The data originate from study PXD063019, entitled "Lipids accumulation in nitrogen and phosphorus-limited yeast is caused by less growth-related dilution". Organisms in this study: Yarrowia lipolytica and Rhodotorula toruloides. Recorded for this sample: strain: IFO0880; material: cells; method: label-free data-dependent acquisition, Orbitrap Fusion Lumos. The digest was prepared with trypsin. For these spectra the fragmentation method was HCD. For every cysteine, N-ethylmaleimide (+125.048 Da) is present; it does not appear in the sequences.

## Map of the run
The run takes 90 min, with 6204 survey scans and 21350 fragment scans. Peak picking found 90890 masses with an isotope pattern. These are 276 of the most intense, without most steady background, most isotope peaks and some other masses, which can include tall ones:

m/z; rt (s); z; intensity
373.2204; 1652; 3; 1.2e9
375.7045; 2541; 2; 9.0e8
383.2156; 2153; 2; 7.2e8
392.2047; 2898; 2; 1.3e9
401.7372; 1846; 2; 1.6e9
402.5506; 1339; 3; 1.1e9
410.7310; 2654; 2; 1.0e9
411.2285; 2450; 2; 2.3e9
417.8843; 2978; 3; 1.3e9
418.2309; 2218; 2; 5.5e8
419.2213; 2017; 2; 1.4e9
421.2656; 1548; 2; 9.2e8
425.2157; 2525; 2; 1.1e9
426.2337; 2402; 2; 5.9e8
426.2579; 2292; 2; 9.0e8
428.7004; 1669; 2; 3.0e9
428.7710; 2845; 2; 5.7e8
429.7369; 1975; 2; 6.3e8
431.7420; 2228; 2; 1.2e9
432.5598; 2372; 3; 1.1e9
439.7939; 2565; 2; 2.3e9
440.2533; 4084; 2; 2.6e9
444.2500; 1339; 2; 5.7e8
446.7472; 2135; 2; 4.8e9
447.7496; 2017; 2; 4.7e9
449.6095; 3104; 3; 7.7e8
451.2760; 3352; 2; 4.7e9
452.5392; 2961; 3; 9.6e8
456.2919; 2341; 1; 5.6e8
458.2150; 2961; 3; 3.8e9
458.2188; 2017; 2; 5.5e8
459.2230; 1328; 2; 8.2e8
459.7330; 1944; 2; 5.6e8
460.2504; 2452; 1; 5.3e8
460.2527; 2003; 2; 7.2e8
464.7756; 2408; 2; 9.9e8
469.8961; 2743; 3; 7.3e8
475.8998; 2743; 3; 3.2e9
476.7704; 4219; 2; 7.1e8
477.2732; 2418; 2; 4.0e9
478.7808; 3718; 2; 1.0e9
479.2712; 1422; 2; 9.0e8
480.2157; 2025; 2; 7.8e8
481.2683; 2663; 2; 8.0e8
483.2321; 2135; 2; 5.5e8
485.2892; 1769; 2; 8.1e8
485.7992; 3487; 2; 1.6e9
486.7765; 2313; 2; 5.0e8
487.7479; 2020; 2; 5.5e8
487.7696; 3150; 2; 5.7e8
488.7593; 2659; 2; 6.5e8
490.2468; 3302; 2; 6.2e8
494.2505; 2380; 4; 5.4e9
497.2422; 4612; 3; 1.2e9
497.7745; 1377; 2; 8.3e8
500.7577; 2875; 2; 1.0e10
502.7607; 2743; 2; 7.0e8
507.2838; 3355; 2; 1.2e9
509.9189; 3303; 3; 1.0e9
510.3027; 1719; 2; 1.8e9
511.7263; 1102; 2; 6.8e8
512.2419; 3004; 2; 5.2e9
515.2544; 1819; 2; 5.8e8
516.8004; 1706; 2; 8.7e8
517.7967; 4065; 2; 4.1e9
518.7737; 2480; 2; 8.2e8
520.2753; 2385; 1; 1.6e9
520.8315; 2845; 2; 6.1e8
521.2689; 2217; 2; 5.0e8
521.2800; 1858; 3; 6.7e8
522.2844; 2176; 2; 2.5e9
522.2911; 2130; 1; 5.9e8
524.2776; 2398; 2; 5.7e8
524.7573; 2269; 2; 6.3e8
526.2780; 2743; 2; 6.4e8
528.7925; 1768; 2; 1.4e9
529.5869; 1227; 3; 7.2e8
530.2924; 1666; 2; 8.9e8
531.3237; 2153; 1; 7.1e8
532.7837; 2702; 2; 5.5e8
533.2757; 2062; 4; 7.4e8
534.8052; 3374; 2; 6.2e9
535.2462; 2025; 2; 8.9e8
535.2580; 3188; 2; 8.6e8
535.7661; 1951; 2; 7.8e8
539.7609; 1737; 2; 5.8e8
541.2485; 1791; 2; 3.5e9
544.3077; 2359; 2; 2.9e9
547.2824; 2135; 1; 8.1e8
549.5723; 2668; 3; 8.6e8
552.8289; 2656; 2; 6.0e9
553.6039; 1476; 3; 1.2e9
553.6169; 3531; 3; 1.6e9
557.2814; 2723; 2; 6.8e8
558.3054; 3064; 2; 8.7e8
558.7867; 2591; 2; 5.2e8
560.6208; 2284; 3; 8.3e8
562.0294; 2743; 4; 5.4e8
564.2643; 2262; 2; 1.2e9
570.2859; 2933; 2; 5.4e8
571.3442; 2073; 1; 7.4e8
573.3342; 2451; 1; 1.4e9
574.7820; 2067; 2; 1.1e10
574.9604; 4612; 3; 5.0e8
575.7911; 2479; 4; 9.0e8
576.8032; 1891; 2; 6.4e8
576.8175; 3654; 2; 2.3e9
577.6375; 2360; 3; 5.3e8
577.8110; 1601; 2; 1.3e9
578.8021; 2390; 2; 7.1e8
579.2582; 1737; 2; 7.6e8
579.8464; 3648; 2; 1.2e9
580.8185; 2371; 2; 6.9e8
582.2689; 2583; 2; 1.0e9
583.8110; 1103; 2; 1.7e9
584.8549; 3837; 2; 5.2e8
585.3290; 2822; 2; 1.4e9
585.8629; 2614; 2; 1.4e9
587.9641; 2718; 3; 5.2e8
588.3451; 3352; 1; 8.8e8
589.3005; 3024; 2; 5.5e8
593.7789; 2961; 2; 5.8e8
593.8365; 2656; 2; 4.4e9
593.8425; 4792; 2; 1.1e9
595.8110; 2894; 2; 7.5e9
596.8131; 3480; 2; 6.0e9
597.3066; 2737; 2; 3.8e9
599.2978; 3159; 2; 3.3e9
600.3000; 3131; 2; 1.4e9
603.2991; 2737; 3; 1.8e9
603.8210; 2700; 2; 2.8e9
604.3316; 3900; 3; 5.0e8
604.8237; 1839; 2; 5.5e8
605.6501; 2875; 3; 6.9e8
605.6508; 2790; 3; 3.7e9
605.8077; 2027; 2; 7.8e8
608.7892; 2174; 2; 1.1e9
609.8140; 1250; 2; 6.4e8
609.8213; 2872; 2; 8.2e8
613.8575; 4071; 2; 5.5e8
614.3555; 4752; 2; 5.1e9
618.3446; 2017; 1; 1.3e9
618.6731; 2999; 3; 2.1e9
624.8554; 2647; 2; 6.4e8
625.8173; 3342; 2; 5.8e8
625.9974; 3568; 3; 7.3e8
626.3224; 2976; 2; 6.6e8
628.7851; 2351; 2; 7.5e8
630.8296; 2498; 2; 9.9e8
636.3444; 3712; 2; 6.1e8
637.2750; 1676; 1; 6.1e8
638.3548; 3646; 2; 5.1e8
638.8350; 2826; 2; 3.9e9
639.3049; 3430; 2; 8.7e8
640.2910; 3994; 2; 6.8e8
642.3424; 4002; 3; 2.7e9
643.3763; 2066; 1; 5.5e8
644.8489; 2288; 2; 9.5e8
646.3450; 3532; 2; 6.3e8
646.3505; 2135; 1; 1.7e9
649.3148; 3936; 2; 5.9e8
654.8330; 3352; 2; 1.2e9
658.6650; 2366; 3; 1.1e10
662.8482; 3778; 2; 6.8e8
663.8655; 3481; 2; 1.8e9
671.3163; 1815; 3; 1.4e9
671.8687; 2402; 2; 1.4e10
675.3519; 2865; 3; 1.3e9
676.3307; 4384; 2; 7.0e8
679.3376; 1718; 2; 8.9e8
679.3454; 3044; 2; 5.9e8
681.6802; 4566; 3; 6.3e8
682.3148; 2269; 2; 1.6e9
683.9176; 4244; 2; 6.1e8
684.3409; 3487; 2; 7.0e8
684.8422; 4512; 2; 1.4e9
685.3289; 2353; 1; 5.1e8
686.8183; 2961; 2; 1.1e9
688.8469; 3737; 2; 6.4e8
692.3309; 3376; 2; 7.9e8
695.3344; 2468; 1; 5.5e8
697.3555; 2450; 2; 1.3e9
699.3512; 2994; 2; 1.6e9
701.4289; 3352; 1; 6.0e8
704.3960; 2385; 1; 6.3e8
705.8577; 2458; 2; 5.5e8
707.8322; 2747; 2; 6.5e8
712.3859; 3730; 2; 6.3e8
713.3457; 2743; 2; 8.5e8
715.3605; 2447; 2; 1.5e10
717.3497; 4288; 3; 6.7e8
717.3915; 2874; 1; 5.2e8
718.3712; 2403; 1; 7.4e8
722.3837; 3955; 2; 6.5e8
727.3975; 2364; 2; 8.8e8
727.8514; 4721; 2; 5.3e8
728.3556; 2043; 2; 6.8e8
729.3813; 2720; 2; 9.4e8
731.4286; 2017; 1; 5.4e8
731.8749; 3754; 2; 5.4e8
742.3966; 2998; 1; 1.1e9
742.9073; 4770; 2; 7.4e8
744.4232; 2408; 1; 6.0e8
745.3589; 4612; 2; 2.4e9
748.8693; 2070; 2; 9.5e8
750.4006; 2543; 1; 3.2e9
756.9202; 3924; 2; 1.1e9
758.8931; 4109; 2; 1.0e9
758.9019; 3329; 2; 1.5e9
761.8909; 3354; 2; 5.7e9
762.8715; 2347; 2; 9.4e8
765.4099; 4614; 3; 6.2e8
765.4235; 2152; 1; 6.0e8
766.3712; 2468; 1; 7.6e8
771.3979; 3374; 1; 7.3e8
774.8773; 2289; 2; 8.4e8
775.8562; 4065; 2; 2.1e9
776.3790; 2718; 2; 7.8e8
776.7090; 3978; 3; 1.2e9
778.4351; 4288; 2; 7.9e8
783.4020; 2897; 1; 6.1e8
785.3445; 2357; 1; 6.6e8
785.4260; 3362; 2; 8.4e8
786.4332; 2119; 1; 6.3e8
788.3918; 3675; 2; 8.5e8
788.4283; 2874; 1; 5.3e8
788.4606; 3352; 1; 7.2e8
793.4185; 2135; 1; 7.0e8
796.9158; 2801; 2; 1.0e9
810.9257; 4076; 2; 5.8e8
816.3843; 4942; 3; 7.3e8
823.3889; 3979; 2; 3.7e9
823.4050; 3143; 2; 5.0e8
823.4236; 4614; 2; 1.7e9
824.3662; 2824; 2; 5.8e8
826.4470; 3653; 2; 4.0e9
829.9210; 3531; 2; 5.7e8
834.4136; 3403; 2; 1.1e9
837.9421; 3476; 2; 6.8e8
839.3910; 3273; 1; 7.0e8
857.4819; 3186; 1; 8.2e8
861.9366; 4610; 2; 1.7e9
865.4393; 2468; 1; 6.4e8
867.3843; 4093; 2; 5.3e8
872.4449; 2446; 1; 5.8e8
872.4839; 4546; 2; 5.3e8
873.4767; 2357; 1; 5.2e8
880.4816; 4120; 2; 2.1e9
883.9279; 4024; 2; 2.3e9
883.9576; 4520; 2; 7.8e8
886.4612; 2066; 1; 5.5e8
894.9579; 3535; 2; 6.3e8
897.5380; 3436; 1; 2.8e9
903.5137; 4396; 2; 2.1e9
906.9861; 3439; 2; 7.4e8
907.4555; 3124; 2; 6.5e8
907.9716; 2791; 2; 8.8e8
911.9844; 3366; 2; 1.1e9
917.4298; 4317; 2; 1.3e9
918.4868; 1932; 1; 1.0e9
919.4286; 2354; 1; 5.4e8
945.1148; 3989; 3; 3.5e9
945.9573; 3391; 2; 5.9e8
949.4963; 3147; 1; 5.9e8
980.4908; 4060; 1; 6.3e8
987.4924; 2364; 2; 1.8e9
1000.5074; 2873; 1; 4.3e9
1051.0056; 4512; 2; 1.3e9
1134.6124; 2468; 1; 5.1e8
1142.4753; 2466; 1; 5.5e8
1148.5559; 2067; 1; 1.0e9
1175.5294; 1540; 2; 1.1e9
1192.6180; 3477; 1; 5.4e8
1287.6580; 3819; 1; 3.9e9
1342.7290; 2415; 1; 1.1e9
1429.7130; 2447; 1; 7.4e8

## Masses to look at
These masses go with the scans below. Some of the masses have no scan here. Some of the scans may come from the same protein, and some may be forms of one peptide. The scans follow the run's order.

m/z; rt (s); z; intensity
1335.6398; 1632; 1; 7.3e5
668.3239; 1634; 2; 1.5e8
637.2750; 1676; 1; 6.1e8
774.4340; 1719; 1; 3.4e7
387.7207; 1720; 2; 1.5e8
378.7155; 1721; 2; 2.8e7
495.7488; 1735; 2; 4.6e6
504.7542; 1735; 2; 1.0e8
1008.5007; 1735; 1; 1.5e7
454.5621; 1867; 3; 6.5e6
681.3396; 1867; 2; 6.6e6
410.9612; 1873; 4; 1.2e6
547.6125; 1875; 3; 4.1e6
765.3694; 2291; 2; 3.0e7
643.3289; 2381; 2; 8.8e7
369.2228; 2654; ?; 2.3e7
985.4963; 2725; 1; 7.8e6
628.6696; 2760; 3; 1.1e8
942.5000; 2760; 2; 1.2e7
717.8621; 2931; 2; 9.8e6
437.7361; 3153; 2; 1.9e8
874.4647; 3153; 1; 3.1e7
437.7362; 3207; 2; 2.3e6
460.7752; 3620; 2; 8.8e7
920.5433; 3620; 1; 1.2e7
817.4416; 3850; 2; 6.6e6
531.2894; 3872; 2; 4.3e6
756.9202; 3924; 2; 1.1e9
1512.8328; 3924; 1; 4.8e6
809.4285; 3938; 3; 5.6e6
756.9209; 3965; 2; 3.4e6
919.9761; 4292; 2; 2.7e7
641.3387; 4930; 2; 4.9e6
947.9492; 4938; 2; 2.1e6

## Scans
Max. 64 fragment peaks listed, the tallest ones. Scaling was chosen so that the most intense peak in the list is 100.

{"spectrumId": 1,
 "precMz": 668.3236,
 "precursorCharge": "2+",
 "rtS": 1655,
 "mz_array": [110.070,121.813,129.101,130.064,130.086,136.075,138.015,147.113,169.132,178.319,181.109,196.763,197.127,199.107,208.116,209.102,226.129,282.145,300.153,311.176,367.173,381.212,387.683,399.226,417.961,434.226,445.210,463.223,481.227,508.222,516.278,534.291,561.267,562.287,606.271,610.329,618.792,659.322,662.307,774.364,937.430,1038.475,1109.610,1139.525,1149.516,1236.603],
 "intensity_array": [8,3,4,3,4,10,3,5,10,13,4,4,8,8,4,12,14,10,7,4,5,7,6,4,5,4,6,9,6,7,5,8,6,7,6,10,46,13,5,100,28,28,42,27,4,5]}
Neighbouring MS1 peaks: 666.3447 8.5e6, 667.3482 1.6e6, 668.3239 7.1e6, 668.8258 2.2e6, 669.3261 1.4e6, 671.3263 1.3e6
Ions assigned:
129.101 → y1-H2O
130.086 → y1-NH3
136.075 → immonium Y
147.113 → y1
169.132 → a2
197.127 → b2
199.107 → internal PT
381.212 → b4-H2O
387.683 → y8²⁺
399.226 → b4
434.226 → y4
463.223 → internal PTTY
534.291 → a5
561.267 → y11-H2O²⁺
562.287 → b5
606.271 → y6
618.792 → y12²⁺
659.322 → parent-H2O²⁺
774.364 → y8
937.430 → y9
1038.475 → y10
1139.525 → y11
Suggested sequence: VPTTYPAGDESAK
Confidence: confident, 99%
Protein: Clu domain-containing protein (FGENESH: predicted gene_2.689, A0A0K3C7H3)

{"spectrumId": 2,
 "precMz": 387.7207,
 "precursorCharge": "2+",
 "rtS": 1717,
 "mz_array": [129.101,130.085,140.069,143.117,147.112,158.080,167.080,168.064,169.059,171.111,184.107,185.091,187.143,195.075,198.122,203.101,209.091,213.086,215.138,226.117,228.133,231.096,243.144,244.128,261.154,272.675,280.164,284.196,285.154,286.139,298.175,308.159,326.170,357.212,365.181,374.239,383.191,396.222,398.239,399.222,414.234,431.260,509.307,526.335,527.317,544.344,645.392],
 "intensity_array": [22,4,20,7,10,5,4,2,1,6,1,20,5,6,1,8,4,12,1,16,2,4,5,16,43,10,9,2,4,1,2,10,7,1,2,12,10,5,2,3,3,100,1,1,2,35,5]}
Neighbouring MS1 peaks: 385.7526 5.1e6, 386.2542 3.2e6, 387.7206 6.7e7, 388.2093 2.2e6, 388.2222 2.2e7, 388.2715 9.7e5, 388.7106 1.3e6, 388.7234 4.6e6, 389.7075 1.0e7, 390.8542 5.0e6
Ions assigned:
129.101 → y1-H2O
130.085 → y1-NH3
143.117 → internal LG-CO
147.112 → y1
171.111 → internal LG
187.143 → internal TL-CO
203.101 → a2
213.086 → b2-H2O
215.138 → internal TL
228.133 → internal LN
231.096 → b2
243.144 → y2-H2O
244.128 → y2-NH3
261.154 → y2
272.675 → y5²⁺
284.196 → internal LGL
285.154 → internal GLN
326.170 → b3-H2O
357.212 → y3-NH3
374.239 → y3
383.191 → b4-H2O
398.239 → internal LGLN
414.234 → y4-NH3
431.260 → y4
527.317 → y5-NH3
544.344 → y5
645.392 → y6
Suggested sequence: ETLGLNK
Confidence: confident, 98%
Protein: Aspartate-semialdehyde dehydrogenase (FGENESH: predicted gene_12.232, A0A0K3CSP2)

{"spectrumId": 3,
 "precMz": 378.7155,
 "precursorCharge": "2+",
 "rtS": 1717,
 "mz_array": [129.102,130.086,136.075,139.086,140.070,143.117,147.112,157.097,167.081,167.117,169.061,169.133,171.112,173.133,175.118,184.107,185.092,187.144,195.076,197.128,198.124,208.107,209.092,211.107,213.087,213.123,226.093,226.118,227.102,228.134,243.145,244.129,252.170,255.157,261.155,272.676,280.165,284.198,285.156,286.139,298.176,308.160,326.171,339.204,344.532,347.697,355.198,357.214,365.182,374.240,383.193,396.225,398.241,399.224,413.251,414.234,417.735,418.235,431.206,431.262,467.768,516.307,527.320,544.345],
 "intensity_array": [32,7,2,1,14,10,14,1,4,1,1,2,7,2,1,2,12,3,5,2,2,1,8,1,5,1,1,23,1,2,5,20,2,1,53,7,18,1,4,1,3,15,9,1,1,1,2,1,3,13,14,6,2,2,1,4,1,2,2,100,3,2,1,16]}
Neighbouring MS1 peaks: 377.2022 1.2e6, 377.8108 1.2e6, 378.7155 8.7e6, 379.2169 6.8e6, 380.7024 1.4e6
Against scan 2, this peptide measures about 18.01 Da lighter. Shared peaks include that scan's y1, y2, y3, y4, y5 and y5²⁺. Moved by the same mass: scan 2's b2 to 213.087.
Ions assigned:
129.102 → y1-H2O
130.086 → y1-NH3
143.117 → internal LG-CO
147.112 → y1
171.112 → internal LG
185.092 → a2
195.076 → b2-H2O
213.087 → b2
228.134 → internal LN
243.145 → y2-H2O
244.129 → y2-NH3
261.155 → y2
272.676 → y5²⁺
284.198 → internal LGL
285.156 → internal GLN
298.176 → a3
308.160 → b3-H2O
326.171 → b3
355.198 → a4
357.214 → y3-NH3
365.182 → b4-H2O
374.240 → y3
383.193 → b4
398.241 → internal LGLN
413.251 → y4-H2O
414.234 → y4-NH3
431.262 → y4
527.320 → y5-NH3
544.345 → y5
Suggested sequence: [-18.0106]-ETLGLNK
Confidence: likely, 75%
Protein: Aspartate-semialdehyde dehydrogenase (FGENESH: predicted gene_12.232, A0A0K3CSP2), if the peptide is right

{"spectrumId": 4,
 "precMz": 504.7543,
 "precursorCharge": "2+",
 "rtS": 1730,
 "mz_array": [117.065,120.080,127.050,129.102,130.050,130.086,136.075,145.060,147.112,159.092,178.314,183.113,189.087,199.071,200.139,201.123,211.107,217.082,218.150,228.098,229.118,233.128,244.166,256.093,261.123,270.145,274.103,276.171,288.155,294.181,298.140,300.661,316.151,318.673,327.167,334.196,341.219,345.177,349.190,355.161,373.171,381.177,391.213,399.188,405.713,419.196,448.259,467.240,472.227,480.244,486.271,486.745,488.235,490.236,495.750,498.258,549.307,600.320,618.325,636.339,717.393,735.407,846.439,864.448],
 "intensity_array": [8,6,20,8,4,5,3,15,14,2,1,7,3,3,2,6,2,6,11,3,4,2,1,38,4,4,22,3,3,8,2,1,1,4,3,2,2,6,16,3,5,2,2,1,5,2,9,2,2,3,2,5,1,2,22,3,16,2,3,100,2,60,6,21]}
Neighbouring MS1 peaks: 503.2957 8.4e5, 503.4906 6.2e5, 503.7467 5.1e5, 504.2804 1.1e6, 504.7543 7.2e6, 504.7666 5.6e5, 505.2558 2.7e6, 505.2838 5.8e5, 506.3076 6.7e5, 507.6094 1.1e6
Ions assigned:
117.065 → a2
127.050 → b2-H2O
129.102 → y1-H2O
130.086 → y1-NH3
145.060 → b2
147.112 → y1
189.087 → internal ST
199.071 → internal SE-H2O
200.139 → y2-H2O
201.123 → y2-NH3
211.107 → internal EV-H2O
217.082 → internal SE
218.150 → y2
229.118 → internal EV
256.093 → b3-H2O
270.145 → internal VST-H2O
274.103 → b3
288.155 → internal VST
298.140 → internal SEV-H2O
316.151 → internal SEV
318.673 → y6²⁺
345.177 → a4
349.190 → y3
355.161 → b4-H2O
373.171 → b4
419.196 → internal STVM
448.259 → y4
467.240 → y9-H2O²⁺
495.750 → parent-H2O²⁺
549.307 → y5
618.325 → y6-H2O
636.339 → y6
717.393 → y7-H2O
735.407 → y7
846.439 → y8-H2O
864.448 → y8
Suggested sequence: GSEVSTVMAK
Confidence: confident, 99%
Protein: BY PROTMAP: gi|630343015|ref|XP_007860808.1| ANTH-domain-containing protein [Gloeophyllum trabeum ATCC 11539] gi|521730305|gb|EPQ60388.1| ANTH-domain-containing protein [Gloeophyllum trabeum ATCC 1... (FGENESH: predicted gene_5.306, A0A0K3CEC7)

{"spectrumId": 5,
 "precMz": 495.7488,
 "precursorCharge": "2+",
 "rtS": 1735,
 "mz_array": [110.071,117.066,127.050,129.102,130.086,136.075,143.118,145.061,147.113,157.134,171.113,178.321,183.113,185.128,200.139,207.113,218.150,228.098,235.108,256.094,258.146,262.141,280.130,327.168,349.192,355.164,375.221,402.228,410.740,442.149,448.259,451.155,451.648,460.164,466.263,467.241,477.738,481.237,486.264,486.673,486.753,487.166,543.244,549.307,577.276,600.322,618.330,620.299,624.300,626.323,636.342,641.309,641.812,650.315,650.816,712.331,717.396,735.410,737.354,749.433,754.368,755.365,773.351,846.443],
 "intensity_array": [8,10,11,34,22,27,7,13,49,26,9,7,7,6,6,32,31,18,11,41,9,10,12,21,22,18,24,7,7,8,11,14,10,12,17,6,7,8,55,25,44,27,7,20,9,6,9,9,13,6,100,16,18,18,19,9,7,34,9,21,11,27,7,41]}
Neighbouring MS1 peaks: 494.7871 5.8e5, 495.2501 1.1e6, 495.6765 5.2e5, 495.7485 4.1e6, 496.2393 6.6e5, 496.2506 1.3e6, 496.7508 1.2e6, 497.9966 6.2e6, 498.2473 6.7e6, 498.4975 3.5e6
Relative to scan 4, the neutral mass is about 18.01 Da lighter. Recurring here: that scan's b2, y1, y2, y3, y4, y5, y6 and y7. Moved by the same mass: that scan's b3 to 256.094, b4 to 355.164, y8 to 846.443.
Ions assigned:
117.066 → a2
127.050 → b2-H2O
129.102 → y1-H2O
130.086 → y1-NH3
145.061 → b2
147.113 → y1
200.139 → y2-H2O
218.150 → y2
228.098 → a3
256.094 → b3
327.168 → a4
349.192 → y3
355.164 → b4
448.259 → y4
467.241 → y9²⁺
486.753 → parent-H2O²⁺
543.244 → b6
549.307 → y5
618.330 → y6-H2O
624.300 → b7-H2O
636.342 → y6
717.396 → y7-H2O
735.410 → y7
773.351 → b8
846.443 → y8
Suggested sequence: GSE[-18.0106]VSTVMAK
Confidence: likely, 80%
Could also be: GS[-18.0106]EVSTVMAK [unlikely, 10%]
Same sequence; the site is what is uncertain.
Protein: BY PROTMAP: gi|630343015|ref|XP_007860808.1| ANTH-domain-containing protein [Gloeophyllum trabeum ATCC 11539] gi|521730305|gb|EPQ60388.1| ANTH-domain-containing protein [Gloeophyllum trabeum ATCC 1... (FGENESH: predicted gene_5.306, A0A0K3CEC7)

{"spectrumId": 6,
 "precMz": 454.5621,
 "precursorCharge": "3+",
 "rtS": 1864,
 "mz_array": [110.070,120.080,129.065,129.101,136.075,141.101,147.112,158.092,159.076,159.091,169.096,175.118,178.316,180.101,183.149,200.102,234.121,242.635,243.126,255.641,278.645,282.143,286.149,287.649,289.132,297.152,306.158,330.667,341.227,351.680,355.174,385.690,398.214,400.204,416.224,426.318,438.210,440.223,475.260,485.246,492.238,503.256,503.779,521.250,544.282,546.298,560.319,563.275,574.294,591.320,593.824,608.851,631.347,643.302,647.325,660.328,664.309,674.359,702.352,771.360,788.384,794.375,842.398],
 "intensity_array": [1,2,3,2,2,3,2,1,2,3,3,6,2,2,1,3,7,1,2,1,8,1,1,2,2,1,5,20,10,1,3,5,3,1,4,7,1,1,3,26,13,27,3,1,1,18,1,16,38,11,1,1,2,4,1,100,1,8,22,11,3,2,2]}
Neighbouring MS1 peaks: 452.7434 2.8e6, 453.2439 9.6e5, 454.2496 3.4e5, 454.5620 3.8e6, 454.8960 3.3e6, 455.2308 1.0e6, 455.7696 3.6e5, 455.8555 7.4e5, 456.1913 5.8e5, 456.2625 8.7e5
Ions assigned:
141.101 → internal PA-CO
158.092 → b3²⁺
159.076 → internal GT
159.091 → immonium W
169.096 → internal PA
175.118 → y1
200.102 → b4-NH3²⁺
243.126 → b5-H2O²⁺
278.645 → b6-H2O²⁺
282.143 → y4²⁺
287.649 → b6²⁺
289.132 → y2-NH3
297.152 → internal AQP
306.158 → y2
330.667 → y5²⁺
351.680 → b7²⁺
355.174 → internal PAW
398.214 → b4-H2O
400.204 → b8²⁺
416.224 → b4
475.260 → a5
485.246 → b5-H2O
492.238 → y3
503.256 → b5
546.298 → a6
563.275 → y4
574.294 → b6
643.302 → y5-NH3
660.328 → y5
674.359 → a7
702.352 → b7
771.360 → y6-NH3
788.384 → y6
842.398 → y7-NH3
Suggested sequence: RGTTSAQPAWMR
Confidence: confident, 99%
Protein: Dynein (AAT19DRAFT_8487, A0A2T0AHD3)

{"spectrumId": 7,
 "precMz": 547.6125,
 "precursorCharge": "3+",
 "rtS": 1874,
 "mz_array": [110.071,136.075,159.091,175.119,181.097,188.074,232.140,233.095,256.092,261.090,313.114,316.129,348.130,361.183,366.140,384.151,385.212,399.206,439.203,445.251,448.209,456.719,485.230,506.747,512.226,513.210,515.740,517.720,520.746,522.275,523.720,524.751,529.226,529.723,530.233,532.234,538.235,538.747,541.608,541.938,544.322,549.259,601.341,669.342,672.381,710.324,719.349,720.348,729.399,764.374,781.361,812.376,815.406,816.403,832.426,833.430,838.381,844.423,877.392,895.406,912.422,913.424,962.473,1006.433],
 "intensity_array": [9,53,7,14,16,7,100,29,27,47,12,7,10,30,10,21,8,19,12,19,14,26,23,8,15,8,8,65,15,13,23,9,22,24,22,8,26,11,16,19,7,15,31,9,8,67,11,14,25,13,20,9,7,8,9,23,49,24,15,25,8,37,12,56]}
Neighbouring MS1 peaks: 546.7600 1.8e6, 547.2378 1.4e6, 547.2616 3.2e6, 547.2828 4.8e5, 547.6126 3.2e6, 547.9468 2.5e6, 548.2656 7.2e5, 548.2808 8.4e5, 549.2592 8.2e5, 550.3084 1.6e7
Ions assigned:
110.071 → immonium H
175.119 → y1
232.140 → y2
399.206 → b6²⁺
445.251 → y4
448.209 → b7-NH3²⁺
456.719 → b7²⁺
485.230 → b8²⁺
520.746 → b9²⁺
522.275 → b4
541.608 → parent-H2O³⁺
541.938 → parent-NH3³⁺
544.322 → y5
549.259 → b10²⁺
601.341 → y6
669.342 → b5
672.381 → y7
729.399 → y8
764.374 → y14²⁺
844.423 → y9
895.406 → b7-NH3
912.422 → b7
Suggested sequence: LDRHFQN[+0.9840]GAGVNVGR
Confidence: confident, 99%
Protein: Aspartate-semialdehyde dehydrogenase (FGENESH: predicted gene_12.232, A0A0K3CSP2)

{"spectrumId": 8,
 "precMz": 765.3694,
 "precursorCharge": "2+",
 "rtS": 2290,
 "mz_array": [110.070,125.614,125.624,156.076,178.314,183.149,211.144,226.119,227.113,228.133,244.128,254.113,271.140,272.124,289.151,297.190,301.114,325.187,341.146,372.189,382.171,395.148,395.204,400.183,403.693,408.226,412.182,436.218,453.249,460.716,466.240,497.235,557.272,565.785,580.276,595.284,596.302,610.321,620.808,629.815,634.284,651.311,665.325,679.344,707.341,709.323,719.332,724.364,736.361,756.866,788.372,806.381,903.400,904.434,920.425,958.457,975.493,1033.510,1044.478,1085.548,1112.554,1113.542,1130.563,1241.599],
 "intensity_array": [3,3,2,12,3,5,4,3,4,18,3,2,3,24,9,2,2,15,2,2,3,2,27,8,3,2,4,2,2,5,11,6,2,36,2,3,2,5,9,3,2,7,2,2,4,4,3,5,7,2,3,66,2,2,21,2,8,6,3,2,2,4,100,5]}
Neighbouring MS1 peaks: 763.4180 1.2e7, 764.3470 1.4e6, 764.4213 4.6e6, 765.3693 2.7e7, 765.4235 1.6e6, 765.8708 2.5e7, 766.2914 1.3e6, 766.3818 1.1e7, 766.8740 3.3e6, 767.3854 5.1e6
Ions assigned:
110.070 → immonium H
156.076 → y1
183.149 → internal PL-CO
211.144 → internal PL
226.119 → internal QP
227.113 → y2
228.133 → internal VQ
244.128 → a3
254.113 → b3-H2O
272.124 → b3
325.187 → internal VQP
341.146 → internal PNE
372.189 → a4
382.171 → b4-H2O
395.204 → y4
400.183 → b4
403.693 → y8²⁺
412.182 → internal PNEA
453.249 → internal QPLN
460.716 → y9²⁺
466.240 → y5
497.235 → b5
557.272 → y11-NH3²⁺
565.785 → y11²⁺
580.276 → internal PNEAPA
595.284 → y6
610.321 → b6
620.808 → y12-H2O²⁺
629.815 → y12²⁺
665.325 → internal PLNPNE
679.344 → y13²⁺
707.341 → b7-NH3
709.323 → y7
724.364 → b7
756.866 → parent-NH3²⁺
788.372 → y8-H2O
806.381 → y8
903.400 → y9-NH3
920.425 → y9
1033.510 → y10
1112.554 → y11-H2O
1113.542 → y11-NH3
1130.563 → y11
1241.599 → y12-NH3
Suggested sequence: GDVQPLNPNEAPAAH
Confidence: confident, 99%
Protein: Clu domain-containing protein (FGENESH: predicted gene_2.689, A0A0K3C7H3)

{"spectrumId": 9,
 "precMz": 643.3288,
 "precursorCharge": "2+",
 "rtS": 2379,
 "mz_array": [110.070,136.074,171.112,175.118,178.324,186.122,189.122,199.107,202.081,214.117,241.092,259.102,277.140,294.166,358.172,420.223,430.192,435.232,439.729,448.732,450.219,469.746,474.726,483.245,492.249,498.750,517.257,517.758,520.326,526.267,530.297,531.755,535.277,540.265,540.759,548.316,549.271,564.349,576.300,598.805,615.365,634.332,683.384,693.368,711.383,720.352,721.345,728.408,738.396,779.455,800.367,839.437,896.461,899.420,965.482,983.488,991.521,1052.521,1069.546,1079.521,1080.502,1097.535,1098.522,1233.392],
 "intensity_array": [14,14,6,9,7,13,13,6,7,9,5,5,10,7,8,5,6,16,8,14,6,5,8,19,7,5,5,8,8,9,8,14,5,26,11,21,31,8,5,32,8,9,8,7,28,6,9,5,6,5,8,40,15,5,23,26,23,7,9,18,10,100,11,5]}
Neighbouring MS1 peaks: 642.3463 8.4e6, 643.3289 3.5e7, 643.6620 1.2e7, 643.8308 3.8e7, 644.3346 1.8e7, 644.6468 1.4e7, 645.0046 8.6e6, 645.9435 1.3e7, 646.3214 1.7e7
Ions assigned:
110.070 → immonium H
136.074 → immonium Y
171.112 → a2
186.122 → internal NV-CO
189.122 → y2
199.107 → b2
202.081 → internal SN
214.117 → internal NV
241.092 → internal GSN-H2O
259.102 → internal GSN
358.172 → internal GSNV
420.223 → b7²⁺
430.192 → y5-NH3
435.232 → b4
439.729 → b8-H2O²⁺
448.732 → b8²⁺
483.245 → b9-H2O²⁺
492.249 → b9²⁺
520.326 → a5
535.277 → y10-H2O²⁺
540.265 → b10-H2O²⁺
540.759 → b10-NH3²⁺
548.316 → b5
549.271 → b10²⁺
598.805 → b11²⁺
683.384 → a6
693.368 → b6-H2O
711.383 → b6
738.396 → internal PVHLYQ
839.437 → b7
896.461 → b8
965.482 → b9-H2O
983.488 → b9
1069.546 → y10-H2O
1079.521 → b10-H2O
1080.502 → b10-NH3
1097.535 → b10
Suggested sequence: TPVHLYQGSNVA
Confidence: confident, 99%
Protein: 60S ribosomal protein L30 (AAT19DRAFT_8647, A0A2T0AHU8)

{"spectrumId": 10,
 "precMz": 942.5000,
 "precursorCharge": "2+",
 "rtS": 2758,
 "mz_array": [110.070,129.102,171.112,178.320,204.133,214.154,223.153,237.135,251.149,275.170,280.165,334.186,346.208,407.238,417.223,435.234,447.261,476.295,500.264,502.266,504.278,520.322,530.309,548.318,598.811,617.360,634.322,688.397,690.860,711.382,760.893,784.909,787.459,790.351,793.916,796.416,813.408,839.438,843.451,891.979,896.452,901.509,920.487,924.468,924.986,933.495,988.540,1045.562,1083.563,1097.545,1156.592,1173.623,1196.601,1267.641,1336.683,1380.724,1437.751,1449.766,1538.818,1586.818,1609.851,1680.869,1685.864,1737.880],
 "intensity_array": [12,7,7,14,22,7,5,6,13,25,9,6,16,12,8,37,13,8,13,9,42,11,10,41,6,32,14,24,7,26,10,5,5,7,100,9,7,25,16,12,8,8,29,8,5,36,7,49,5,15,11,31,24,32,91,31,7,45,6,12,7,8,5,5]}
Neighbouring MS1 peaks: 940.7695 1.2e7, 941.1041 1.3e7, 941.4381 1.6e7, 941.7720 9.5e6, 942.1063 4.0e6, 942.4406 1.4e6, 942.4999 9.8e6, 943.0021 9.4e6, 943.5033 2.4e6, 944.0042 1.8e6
Compared with scan 9, this peptide measures about 598.34 Da heavier. The peaks in common include scan 9's b4, b5, b6, b7, b8, b10 and b11²⁺. Moved by the same mass: scan 9's y2 to 787.459 (y9 here).
Ions assigned:
110.070 → immonium H
129.102 → y1-H2O
171.112 → a2
204.133 → y2
223.153 → internal HL-CO
237.135 → internal VH
251.149 → internal HL
275.170 → y3
280.165 → b3-H2O
334.186 → internal PVH
346.208 → y4
407.238 → a4
417.223 → b4-H2O
435.234 → b4
447.261 → y5
504.278 → y6
520.322 → a5
530.309 → b5-H2O
548.318 → b5
598.811 → b11²⁺
617.360 → y7
634.322 → b12²⁺
688.397 → y8
690.860 → b13²⁺
711.382 → b6
760.893 → b15-H2O²⁺
784.909 → y16-H2O²⁺
787.459 → y9
793.916 → y16²⁺
796.416 → b16-H2O²⁺
839.438 → b7
843.451 → y17²⁺
891.979 → y18²⁺
896.452 → b8
901.509 → y10
933.495 → parent-H2O²⁺
988.540 → y11
1045.562 → y12
1097.545 → b10
1156.592 → y13-NH3
1173.623 → y13
1196.601 → b11
1267.641 → b12
1336.683 → y14
1380.724 → b13
1437.751 → b14
1449.766 → y15
1586.818 → y16
1680.869 → b17
1737.880 → b18
Suggested sequence: TPVHLYQGSNVALGTAAGK
Confidence: confident, 99%
Protein: 60S ribosomal protein L30 (AAT19DRAFT_8647, A0A2T0AHU8)

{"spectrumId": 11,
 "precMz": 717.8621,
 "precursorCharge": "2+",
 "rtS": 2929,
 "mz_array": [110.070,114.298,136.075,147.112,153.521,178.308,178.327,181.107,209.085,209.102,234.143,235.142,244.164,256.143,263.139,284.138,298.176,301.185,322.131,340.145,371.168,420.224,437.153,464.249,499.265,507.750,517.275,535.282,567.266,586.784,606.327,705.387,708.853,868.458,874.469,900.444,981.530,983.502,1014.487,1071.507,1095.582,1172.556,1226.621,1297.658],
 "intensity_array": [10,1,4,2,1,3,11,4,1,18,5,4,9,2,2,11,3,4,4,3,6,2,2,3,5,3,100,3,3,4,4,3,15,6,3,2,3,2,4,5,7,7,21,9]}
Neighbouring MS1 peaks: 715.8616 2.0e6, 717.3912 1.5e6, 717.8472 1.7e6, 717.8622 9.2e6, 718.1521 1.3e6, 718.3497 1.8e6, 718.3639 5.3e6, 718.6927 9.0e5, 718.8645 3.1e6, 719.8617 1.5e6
Ions assigned:
110.070 → immonium H
136.075 → immonium Y
147.112 → y1
181.107 → a2
209.102 → b2
235.142 → internal YV-CO
244.164 → y2
263.139 → internal YV
301.185 → y3
322.131 → b3-H2O
340.145 → b3
437.153 → b4-NH3
464.249 → y4
535.282 → y5
567.266 → b5
606.327 → y6
705.387 → y7
708.853 → parent-H2O²⁺
868.458 → y8
900.444 → b8
981.530 → y9
1095.582 → y10
1226.621 → y11
1297.658 → y12
Suggested sequence: HAMNLYVAAYGPK
Confidence: confident, 99%
Protein: Clu domain-containing protein (FGENESH: predicted gene_2.689, A0A0K3C7H3)

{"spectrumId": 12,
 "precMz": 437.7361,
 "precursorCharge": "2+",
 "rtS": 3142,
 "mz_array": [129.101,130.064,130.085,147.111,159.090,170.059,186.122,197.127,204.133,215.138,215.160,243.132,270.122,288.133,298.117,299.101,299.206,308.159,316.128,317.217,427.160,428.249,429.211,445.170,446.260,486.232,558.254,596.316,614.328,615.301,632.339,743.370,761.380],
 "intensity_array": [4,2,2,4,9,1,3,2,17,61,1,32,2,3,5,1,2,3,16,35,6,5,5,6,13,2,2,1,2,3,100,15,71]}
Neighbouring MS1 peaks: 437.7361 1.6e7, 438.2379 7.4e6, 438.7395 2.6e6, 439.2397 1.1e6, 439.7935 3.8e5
Ions assigned:
129.101 → y1-H2O
130.085 → y1-NH3
147.111 → y1
159.090 → immonium W
186.122 → y2-H2O
204.133 → y2
215.138 → a2
243.132 → b2
288.133 → internal EW-CO
298.117 → internal EW-H2O
299.206 → y3-H2O
308.159 → y5-NH3²⁺
316.128 → internal EW
317.217 → y3
427.160 → internal EWE-H2O
428.249 → y4-H2O
429.211 → b3
445.170 → internal EWE
446.260 → y4
486.232 → internal WELG
558.254 → b4
614.328 → y5-H2O
632.339 → y5
743.370 → y6-H2O
761.380 → y6
Suggested sequence: IEWELGK
Confidence: confident, 99%
Protein: Aspartate-semialdehyde dehydrogenase (FGENESH: predicted gene_12.232, A0A0K3CSP2)

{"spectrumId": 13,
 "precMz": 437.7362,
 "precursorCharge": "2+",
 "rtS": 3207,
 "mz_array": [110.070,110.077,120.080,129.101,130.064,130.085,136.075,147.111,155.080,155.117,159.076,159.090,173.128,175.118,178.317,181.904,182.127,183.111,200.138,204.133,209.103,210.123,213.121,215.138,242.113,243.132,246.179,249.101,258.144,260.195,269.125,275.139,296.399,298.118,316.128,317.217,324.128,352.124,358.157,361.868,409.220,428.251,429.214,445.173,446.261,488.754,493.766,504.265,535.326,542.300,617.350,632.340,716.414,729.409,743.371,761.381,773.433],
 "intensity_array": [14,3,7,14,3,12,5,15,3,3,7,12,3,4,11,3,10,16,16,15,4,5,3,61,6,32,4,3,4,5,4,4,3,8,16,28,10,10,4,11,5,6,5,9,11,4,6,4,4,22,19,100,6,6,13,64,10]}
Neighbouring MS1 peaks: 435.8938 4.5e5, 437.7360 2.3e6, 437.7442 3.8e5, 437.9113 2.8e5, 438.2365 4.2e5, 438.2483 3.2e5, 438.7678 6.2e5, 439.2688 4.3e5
The same precursor as scan 12. Recurring here: scan 12's b2, b3, y1, y2, y3, y4, y5 and y6.
Ions assigned:
129.101 → y1-H2O
130.085 → y1-NH3
147.111 → y1
159.090 → immonium W
204.133 → y2
215.138 → a2
243.132 → b2
298.118 → internal EW-H2O
316.128 → internal EW
317.217 → y3
428.251 → y4-H2O
429.214 → b3
445.173 → internal EWE
446.261 → y4
632.340 → y5
743.371 → y6-H2O
761.381 → y6
Suggested sequence: IEWELGK
Confidence: confident, 99%
Protein: Aspartate-semialdehyde dehydrogenase (FGENESH: predicted gene_12.232, A0A0K3CSP2)

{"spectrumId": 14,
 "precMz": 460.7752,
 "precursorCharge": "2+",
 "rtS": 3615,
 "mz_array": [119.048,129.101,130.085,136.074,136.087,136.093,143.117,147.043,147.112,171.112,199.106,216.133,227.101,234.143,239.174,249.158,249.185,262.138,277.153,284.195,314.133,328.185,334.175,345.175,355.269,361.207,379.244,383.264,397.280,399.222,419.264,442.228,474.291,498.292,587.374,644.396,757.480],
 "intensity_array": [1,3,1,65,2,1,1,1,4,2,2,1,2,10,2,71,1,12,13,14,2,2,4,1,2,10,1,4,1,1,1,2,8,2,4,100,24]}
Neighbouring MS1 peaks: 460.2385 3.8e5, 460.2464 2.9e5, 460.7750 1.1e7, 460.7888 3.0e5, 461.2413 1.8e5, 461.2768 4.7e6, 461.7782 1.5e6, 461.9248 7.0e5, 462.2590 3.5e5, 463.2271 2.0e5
Ions assigned:
129.101 → y1-H2O
130.085 → y1-NH3
136.074 → immonium Y
143.117 → internal LG-CO
147.112 → y1
171.112 → internal LG
249.158 → a2
262.138 → y2
277.153 → b2
284.195 → internal LGL
328.185 → internal LVD
334.175 → b3
361.207 → y3
379.244 → y7²⁺
383.264 → internal GLLV
397.280 → internal LGLL
474.291 → y4
587.374 → y5
644.396 → y6
757.480 → y7
Suggested sequence: YLGLLVDK
Confidence: confident, 99%
Protein: Clu domain-containing protein (FGENESH: predicted gene_2.689, A0A0K3C7H3)

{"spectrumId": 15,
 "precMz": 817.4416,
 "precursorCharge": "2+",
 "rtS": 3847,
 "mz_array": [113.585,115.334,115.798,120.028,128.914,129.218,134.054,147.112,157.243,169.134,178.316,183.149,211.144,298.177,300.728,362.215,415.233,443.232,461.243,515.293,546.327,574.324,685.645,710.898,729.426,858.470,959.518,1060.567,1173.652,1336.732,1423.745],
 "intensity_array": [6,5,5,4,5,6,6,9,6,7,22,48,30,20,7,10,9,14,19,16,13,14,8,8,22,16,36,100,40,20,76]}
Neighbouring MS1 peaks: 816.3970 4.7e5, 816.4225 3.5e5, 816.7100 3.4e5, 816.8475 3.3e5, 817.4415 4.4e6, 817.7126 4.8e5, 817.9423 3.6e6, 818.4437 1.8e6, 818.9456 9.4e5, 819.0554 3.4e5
Ions assigned:
183.149 → a2
211.144 → b2
298.177 → b3
443.232 → b4-H2O
461.243 → b4
515.293 → y5
546.327 → a5
574.324 → b5
729.426 → y7
858.470 → y8
959.518 → y9
1060.567 → y10
1173.652 → y11
1423.745 → y13
Suggested sequence: PISYITTEITPVGSR
Confidence: confident, 99%
Protein: Proteophosphoglycan 5 (AAT19DRAFT_15013, A0A2T0A9F6)

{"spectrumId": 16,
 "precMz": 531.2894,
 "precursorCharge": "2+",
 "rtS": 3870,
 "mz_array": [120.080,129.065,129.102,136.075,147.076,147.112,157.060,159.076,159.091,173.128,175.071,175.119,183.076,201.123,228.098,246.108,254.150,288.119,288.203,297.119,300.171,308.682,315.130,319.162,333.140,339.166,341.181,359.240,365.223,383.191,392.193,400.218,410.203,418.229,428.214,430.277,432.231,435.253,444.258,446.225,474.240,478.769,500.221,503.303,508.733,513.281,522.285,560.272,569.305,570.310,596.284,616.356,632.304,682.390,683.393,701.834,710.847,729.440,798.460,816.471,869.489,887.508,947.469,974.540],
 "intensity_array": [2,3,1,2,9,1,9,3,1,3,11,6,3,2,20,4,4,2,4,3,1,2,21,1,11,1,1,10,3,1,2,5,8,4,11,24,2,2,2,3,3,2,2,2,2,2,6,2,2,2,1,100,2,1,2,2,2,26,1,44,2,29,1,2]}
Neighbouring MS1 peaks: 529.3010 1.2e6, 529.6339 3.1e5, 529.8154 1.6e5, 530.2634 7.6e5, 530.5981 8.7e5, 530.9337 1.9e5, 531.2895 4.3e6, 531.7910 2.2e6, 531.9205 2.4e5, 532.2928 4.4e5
Ions assigned:
147.076 → a2
157.060 → b2-H2O
159.076 → internal SA
159.091 → immonium W
173.128 → internal SI-CO
175.071 → b2
175.119 → y1
201.123 → internal SI
228.098 → b3-H2O
246.108 → b3
288.203 → y2
300.171 → y5-NH3²⁺
308.682 → y5²⁺
315.130 → b4-H2O
333.140 → b4
359.240 → y3
365.223 → y6²⁺
418.229 → a5
428.214 → b5-H2O
430.277 → y4
435.253 → y8-H2O²⁺
444.258 → y8²⁺
446.225 → b5
478.769 → y9-H2O²⁺
522.285 → parent-H2O²⁺
616.356 → y5
632.304 → b6
729.440 → y6
798.460 → y7-H2O
816.471 → y7
887.508 → y8
974.540 → y9
Suggested sequence: SSASIWAALR
Confidence: confident, 99%
Protein: BY PROTMAP: gi|630343015|ref|XP_007860808.1| ANTH-domain-containing protein [Gloeophyllum trabeum ATCC 11539] gi|521730305|gb|EPQ60388.1| ANTH-domain-containing protein [Gloeophyllum trabeum ATCC 1... (FGENESH: predicted gene_5.306, A0A0K3CEC7)

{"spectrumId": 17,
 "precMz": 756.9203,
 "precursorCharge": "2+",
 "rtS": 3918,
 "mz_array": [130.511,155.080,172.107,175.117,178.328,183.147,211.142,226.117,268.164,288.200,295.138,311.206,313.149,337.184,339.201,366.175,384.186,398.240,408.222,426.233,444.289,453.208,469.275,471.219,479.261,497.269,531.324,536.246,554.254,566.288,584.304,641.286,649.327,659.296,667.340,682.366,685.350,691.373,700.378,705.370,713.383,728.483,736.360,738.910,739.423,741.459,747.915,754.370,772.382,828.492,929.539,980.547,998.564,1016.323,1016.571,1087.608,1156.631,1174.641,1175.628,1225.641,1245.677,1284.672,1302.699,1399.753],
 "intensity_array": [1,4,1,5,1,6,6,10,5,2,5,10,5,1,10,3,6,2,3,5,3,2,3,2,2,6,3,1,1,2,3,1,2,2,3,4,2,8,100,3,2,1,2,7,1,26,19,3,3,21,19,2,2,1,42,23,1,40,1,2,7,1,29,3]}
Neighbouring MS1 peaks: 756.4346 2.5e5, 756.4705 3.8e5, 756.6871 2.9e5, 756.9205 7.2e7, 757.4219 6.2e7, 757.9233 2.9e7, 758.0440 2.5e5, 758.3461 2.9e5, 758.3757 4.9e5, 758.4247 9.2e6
Ions assigned:
155.080 → internal PG
175.117 → y1
183.147 → a2
211.142 → b2
226.117 → internal PGA
268.164 → b3
288.200 → y2
311.206 → a4
313.149 → internal PGAS
339.201 → b4
384.186 → internal PGASA
398.240 → a5
408.222 → b5-H2O
426.233 → b5
444.289 → y4
469.275 → a6
471.219 → internal PGASAS
479.261 → b6-H2O
497.269 → b6
531.324 → y5
566.288 → b7-H2O
584.304 → b7
667.340 → b8-H2O
685.350 → b8
691.373 → y15-H2O²⁺
700.378 → y15²⁺
741.459 → y7
747.915 → parent-H2O²⁺
754.370 → b9-H2O
772.382 → b9
828.492 → y8
929.539 → y9
998.564 → y10-H2O
1016.571 → y10
1087.608 → y11
1156.631 → y12-H2O
1174.641 → y12
1225.641 → b14
1245.677 → y13
1302.699 → y14
1399.753 → y15
Suggested sequence: LPGASASTSPLSGVLR
Confidence: confident, 99%
Protein: Clu domain-containing protein (FGENESH: predicted gene_2.689, A0A0K3C7H3)

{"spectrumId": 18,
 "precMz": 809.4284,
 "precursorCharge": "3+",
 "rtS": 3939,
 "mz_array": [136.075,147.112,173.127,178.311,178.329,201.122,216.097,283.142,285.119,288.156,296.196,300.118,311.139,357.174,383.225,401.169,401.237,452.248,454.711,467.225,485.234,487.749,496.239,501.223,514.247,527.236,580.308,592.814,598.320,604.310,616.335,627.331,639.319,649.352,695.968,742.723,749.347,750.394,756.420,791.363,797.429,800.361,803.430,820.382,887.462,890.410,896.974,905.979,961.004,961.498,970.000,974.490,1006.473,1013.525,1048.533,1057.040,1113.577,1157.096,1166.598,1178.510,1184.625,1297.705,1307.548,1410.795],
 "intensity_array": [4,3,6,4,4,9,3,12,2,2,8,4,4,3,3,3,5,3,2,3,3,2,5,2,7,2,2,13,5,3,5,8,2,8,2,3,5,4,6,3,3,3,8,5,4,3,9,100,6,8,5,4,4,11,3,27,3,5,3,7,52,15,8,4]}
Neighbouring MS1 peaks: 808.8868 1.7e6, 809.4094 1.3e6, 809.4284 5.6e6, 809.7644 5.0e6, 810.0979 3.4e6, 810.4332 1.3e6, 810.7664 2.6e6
Ions assigned:
147.112 → y1
173.127 → a2
201.122 → b2
216.097 → internal SQ
288.156 → internal SIS
296.196 → b3-H2O
300.118 → internal PSD
383.225 → b4-H2O
401.169 → internal PSDT
401.237 → b4
487.749 → y10²⁺
514.247 → internal PSDTI
592.814 → y12²⁺
598.320 → b6-H2O
616.335 → b6
627.331 → internal PSDTIL
649.352 → y7
742.723 → y22³⁺
750.394 → y8
756.420 → y15²⁺
803.430 → parent-H2O³⁺
887.462 → y9
896.974 → y18-H2O²⁺
905.979 → y18²⁺
961.004 → y19-H2O²⁺
961.498 → y19-NH3²⁺
970.000 → y19²⁺
974.490 → y10
1013.525 → y20²⁺
1048.533 → b21²⁺
1057.040 → y21²⁺
1113.577 → y22²⁺
1157.096 → y23²⁺
1166.598 → y12-H2O
1184.625 → y12
1297.705 → y13
1410.795 → y14
Suggested sequence: LSISSQPSDTILPLSHTSSSGALK
Confidence: confident, 99%
Protein: FGENESH: predicted gene_3.505 protein (FGENESH: predicted gene_3.505, A0A0K3CBC2)

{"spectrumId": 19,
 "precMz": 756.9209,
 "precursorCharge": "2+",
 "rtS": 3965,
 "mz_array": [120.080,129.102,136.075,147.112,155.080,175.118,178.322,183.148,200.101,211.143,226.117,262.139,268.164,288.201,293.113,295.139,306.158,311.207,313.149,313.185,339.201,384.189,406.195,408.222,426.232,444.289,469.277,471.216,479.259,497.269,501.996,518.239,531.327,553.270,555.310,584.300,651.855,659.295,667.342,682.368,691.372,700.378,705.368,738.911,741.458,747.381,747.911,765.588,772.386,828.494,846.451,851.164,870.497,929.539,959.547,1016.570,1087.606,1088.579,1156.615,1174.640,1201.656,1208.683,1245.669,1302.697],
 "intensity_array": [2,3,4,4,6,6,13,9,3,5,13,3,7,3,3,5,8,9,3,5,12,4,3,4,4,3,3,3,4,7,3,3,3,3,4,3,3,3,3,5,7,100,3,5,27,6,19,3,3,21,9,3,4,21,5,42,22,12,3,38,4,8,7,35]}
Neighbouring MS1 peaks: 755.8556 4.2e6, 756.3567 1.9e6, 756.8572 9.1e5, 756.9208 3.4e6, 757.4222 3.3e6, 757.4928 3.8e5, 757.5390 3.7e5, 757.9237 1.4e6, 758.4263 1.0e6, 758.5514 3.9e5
Same precursor as scan 17. Shared peaks include that scan's y8, y9, y10, y11, y12, y13, y14 and y15²⁺.
Ions assigned:
155.080 → internal PG
175.118 → y1
183.148 → a2
211.143 → b2
226.117 → internal PGA
268.164 → b3
288.201 → y2
311.207 → a4
313.149 → internal PGAS
339.201 → b4
384.189 → internal PGASA
408.222 → b5-H2O
426.232 → b5
444.289 → y4
469.277 → a6
471.216 → internal PGASAS
479.259 → b6-H2O
497.269 → b6
531.327 → y5
584.300 → b7
651.855 → y14²⁺
667.342 → b8-H2O
691.372 → y15-H2O²⁺
700.378 → y15²⁺
741.458 → y7
747.911 → parent-H2O²⁺
772.386 → b9
828.494 → y8
929.539 → y9
1016.570 → y10
1087.606 → y11
1156.615 → y12-H2O
1174.640 → y12
1245.669 → y13
1302.697 → y14
Suggested sequence: LPGASASTSPLSGVLR
Confidence: confident, 99%
Protein: Clu domain-containing protein (FGENESH: predicted gene_2.689, A0A0K3C7H3)

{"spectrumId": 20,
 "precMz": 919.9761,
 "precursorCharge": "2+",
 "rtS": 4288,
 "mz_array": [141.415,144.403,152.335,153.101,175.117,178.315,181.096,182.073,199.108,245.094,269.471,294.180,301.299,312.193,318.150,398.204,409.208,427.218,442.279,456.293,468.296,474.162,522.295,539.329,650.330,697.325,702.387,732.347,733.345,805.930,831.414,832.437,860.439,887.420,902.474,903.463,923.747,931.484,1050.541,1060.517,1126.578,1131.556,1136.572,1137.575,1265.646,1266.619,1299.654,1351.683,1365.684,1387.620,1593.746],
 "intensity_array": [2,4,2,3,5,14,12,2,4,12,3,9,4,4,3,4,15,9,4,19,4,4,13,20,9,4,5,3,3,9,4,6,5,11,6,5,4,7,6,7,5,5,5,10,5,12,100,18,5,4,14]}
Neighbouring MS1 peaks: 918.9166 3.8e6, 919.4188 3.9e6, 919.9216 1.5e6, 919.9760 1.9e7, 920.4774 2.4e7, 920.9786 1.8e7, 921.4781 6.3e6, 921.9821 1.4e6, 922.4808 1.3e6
Ions assigned:
175.117 → y1
181.096 → internal PT-H2O
199.108 → internal PT
294.180 → internal LPT-H2O
312.193 → internal LPT
409.208 → b4-H2O
427.218 → b4
456.293 → y4
522.295 → b5-H2O
650.330 → y13²⁺
805.930 → y16²⁺
860.439 → y8
931.484 → y9
1060.517 → y10
1131.556 → y11
1299.654 → y13
Suggested sequence: DLPTLPAAEATTSDPLAR
Confidence: confident, 99%
Protein: Dynein (AAT19DRAFT_8487, A0A2T0AHD3)

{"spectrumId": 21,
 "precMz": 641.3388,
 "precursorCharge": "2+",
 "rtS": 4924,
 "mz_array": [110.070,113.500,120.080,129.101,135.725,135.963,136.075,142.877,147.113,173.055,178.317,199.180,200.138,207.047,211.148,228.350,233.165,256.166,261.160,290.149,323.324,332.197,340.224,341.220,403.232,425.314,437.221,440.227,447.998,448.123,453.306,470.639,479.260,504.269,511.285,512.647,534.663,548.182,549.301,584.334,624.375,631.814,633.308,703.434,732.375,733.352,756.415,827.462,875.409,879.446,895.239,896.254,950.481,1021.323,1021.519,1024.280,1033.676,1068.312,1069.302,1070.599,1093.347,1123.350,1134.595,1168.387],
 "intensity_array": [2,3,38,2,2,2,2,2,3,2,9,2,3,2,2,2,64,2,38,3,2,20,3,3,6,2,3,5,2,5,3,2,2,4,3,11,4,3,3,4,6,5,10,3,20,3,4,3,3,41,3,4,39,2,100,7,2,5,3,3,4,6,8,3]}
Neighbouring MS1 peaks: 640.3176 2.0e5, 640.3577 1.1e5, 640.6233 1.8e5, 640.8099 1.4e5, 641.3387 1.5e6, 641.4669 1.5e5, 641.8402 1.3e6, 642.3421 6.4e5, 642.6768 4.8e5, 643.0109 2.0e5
Ions assigned:
120.080 → immonium F
129.101 → y1-H2O
147.113 → y1
233.165 → a2
256.166 → internal LAA
261.160 → b2
290.149 → internal AAF
332.197 → b3
403.232 → b4
440.227 → y7²⁺
504.269 → y4
633.308 → y5
732.375 → y6
879.446 → y7
950.481 → y8
1021.519 → y9
1134.595 → y10
Suggested sequence: FLAAFVEDLEK
Confidence: confident, 99%
Protein: FGENESH: predicted gene_3.505 protein (FGENESH: predicted gene_3.505, A0A0K3CBC2)

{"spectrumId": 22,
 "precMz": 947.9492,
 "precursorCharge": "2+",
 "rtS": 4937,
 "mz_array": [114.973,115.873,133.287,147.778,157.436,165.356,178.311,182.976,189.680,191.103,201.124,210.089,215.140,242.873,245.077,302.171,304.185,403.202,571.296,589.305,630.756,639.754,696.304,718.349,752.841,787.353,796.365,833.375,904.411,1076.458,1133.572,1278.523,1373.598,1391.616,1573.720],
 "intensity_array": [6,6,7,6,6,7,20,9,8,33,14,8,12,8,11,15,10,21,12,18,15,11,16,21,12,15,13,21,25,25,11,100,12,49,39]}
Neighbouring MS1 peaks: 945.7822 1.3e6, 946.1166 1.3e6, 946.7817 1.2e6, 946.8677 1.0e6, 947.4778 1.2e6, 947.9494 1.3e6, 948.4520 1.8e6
Ions assigned:
191.103 → y2
201.124 → internal LS
215.140 → internal IT
245.077 → internal ED
302.171 → internal SIT
304.185 → y3
403.202 → b4
571.296 → b6-H2O
589.305 → b6
718.349 → b7
833.375 → b8
904.411 → b9
1076.458 → b11
1278.523 → b13
1373.598 → b14-H2O
1391.616 → b14
1573.720 → b16-H2O
Suggested sequence: VGVM[+15.9949]SVEDAGDSDLLSITA
Confidence: confident, 99%
Protein: 60S ribosomal protein L30 (AAT19DRAFT_8647, A0A2T0AHU8)

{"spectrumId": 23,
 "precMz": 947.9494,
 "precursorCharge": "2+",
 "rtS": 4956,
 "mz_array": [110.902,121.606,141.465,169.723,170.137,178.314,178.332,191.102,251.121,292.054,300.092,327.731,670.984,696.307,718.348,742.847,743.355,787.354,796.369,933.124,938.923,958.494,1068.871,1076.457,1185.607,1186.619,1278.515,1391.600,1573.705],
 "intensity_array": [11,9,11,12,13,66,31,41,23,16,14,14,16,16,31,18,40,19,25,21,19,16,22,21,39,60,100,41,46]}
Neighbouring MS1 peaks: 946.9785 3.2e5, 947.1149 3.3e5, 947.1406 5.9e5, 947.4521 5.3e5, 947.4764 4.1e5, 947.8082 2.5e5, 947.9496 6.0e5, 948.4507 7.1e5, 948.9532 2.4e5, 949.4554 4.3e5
Same precursor as scan 22 and at about the same time. Shared peaks include scan 22's b7, b11, b13, b14 and y2.
Ions assigned:
191.102 → y2
718.348 → b7
1076.457 → b11
1278.515 → b13
1391.600 → b14
1573.705 → b16-H2O
Suggested sequence: VGVM[+15.9949]SVEDAGDSDLLSITA
Confidence: probable, 90%
Protein: 60S ribosomal protein L30 (AAT19DRAFT_8647, A0A2T0AHU8)

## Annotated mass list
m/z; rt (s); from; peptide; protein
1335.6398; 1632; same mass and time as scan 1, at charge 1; VPTTYPAGDESAK; Clu domain-containing protein (A0A0K3C7H3)
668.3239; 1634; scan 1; VPTTYPAGDESAK; Clu domain-containing protein (A0A0K3C7H3)
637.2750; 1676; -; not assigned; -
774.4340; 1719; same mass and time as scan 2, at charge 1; ETLGLNK; Aspartate-semialdehyde dehydrogenase (A0A0K3CSP2)
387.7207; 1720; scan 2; ETLGLNK; Aspartate-semialdehyde dehydrogenase (A0A0K3CSP2)
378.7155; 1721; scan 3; [-18.0106]-ETLGLNK (uncertain); Aspartate-semialdehyde dehydrogenase (A0A0K3CSP2), if the peptide is right
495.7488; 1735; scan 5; GSE[-18.0106]VSTVMAK (site uncertain); BY PROTMAP: gi|630343015|ref|XP_007860808.1| ANTH-domain-containing protein [Gloeophyllum trabeum ATCC 11539] gi|521730305|gb|EPQ60388.1| ANTH-domain-containing protein [Gloeophyllum trabeum ATCC 1... (A0A0K3CEC7)
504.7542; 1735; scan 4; GSEVSTVMAK; BY PROTMAP: gi|630343015|ref|XP_007860808.1| ANTH-domain-containing protein [Gloeophyllum trabeum ATCC 11539] gi|521730305|gb|EPQ60388.1| ANTH-domain-containing protein [Gloeophyllum trabeum ATCC 1... (A0A0K3CEC7)
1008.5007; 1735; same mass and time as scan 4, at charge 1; GSEVSTVMAK; BY PROTMAP: gi|630343015|ref|XP_007860808.1| ANTH-domain-containing protein [Gloeophyllum trabeum ATCC 11539] gi|521730305|gb|EPQ60388.1| ANTH-domain-containing protein [Gloeophyllum trabeum ATCC 1... (A0A0K3CEC7)
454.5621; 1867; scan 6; RGTTSAQPAWMR; Dynein (A0A2T0AHD3)
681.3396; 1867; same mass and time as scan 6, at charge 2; RGTTSAQPAWMR; Dynein (A0A2T0AHD3)
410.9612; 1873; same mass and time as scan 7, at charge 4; LDRHFQN[+0.9840]GAGVNVGR; Aspartate-semialdehyde dehydrogenase (A0A0K3CSP2)
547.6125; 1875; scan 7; LDRHFQN[+0.9840]GAGVNVGR; Aspartate-semialdehyde dehydrogenase (A0A0K3CSP2)
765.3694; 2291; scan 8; GDVQPLNPNEAPAAH; Clu domain-containing protein (A0A0K3C7H3)
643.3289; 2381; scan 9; TPVHLYQGSNVA; 60S ribosomal protein L30 (A0A2T0AHU8)
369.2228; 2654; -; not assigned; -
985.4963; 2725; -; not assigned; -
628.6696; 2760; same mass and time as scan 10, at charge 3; TPVHLYQGSNVALGTAAGK; 60S ribosomal protein L30 (A0A2T0AHU8)
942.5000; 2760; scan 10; TPVHLYQGSNVALGTAAGK; 60S ribosomal protein L30 (A0A2T0AHU8)
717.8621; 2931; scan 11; HAMNLYVAAYGPK; Clu domain-containing protein (A0A0K3C7H3)
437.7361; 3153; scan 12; IEWELGK; Aspartate-semialdehyde dehydrogenase (A0A0K3CSP2)
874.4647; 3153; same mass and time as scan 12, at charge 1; IEWELGK; Aspartate-semialdehyde dehydrogenase (A0A0K3CSP2)
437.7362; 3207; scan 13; IEWELGK; Aspartate-semialdehyde dehydrogenase (A0A0K3CSP2)
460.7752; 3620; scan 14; YLGLLVDK; Clu domain-containing protein (A0A0K3C7H3)
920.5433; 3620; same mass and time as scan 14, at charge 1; YLGLLVDK; Clu domain-containing protein (A0A0K3C7H3)
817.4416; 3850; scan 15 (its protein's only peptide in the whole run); PISYITTEITPVGSR; Proteophosphoglycan 5 (A0A2T0A9F6) (rests on one peptide)
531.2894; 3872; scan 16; SSASIWAALR; BY PROTMAP: gi|630343015|ref|XP_007860808.1| ANTH-domain-containing protein [Gloeophyllum trabeum ATCC 11539] gi|521730305|gb|EPQ60388.1| ANTH-domain-containing protein [Gloeophyllum trabeum ATCC 1... (A0A0K3CEC7)
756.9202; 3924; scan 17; LPGASASTSPLSGVLR; Clu domain-containing protein (A0A0K3C7H3)
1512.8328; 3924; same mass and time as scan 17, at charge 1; LPGASASTSPLSGVLR; Clu domain-containing protein (A0A0K3C7H3)
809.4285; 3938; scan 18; LSISSQPSDTILPLSHTSSSGALK; FGENESH: predicted gene_3.505 protein (A0A0K3CBC2)
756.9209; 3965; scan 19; LPGASASTSPLSGVLR; Clu domain-containing protein (A0A0K3C7H3)
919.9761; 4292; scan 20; DLPTLPAAEATTSDPLAR; Dynein (A0A2T0AHD3)
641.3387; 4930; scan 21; FLAAFVEDLEK; FGENESH: predicted gene_3.505 protein (A0A0K3CBC2)
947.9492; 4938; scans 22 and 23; VGVM[+15.9949]SVEDAGDSDLLSITA; 60S ribosomal protein L30 (A0A2T0AHU8)

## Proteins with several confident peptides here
- Scans 1, 8, 11, 14, 17 and 19: 5 peptides of Clu domain-containing protein (FGENESH: predicted gene_2.689, A0A0K3C7H3). These scans cover residues 522-536, 632-644, 933-940, 1323-1335 and 1469-1484 of its 1531 residues.
- Scans 2, 7, 12 and 13: 3 peptides of Aspartate-semialdehyde dehydrogenase (FGENESH: predicted gene_12.232, A0A0K3CSP2). These scans cover residues 140-146, 213-219 and 310-324 of its 363 residues. Scan 3 may belong here too.
- Scans 4, 5 and 16: 2 peptides of BY PROTMAP: gi|630343015|ref|XP_007860808.1| ANTH-domain-containing protein [Gloeophyllum trabeum ATCC 11539] gi|521730305|gb|EPQ60388.1| ANTH-domain-containing protein [Gloeophyllum trabeum ATCC 1... (FGENESH: predicted gene_5.306, A0A0K3CEC7). These scans cover residues 72-81 and 565-574 of its 1073 residues.
- Scans 6 and 20: 2 peptides of Dynein (AAT19DRAFT_8487, A0A2T0AHD3). These scans cover residues 16-27 and 43-60 of its 288 residues.
- Scans 9, 10, 22 and 23: 3 peptides of 60S ribosomal protein L30 (AAT19DRAFT_8647, A0A2T0AHU8). These scans cover residues 262-280 and 284-302 of its 302 residues.
- Scans 18 and 21: 2 peptides of FGENESH: predicted gene_3.505 protein (FGENESH: predicted gene_3.505, A0A0K3CBC2). These scans cover residues 384-394 and 692-715 of its 769 residues.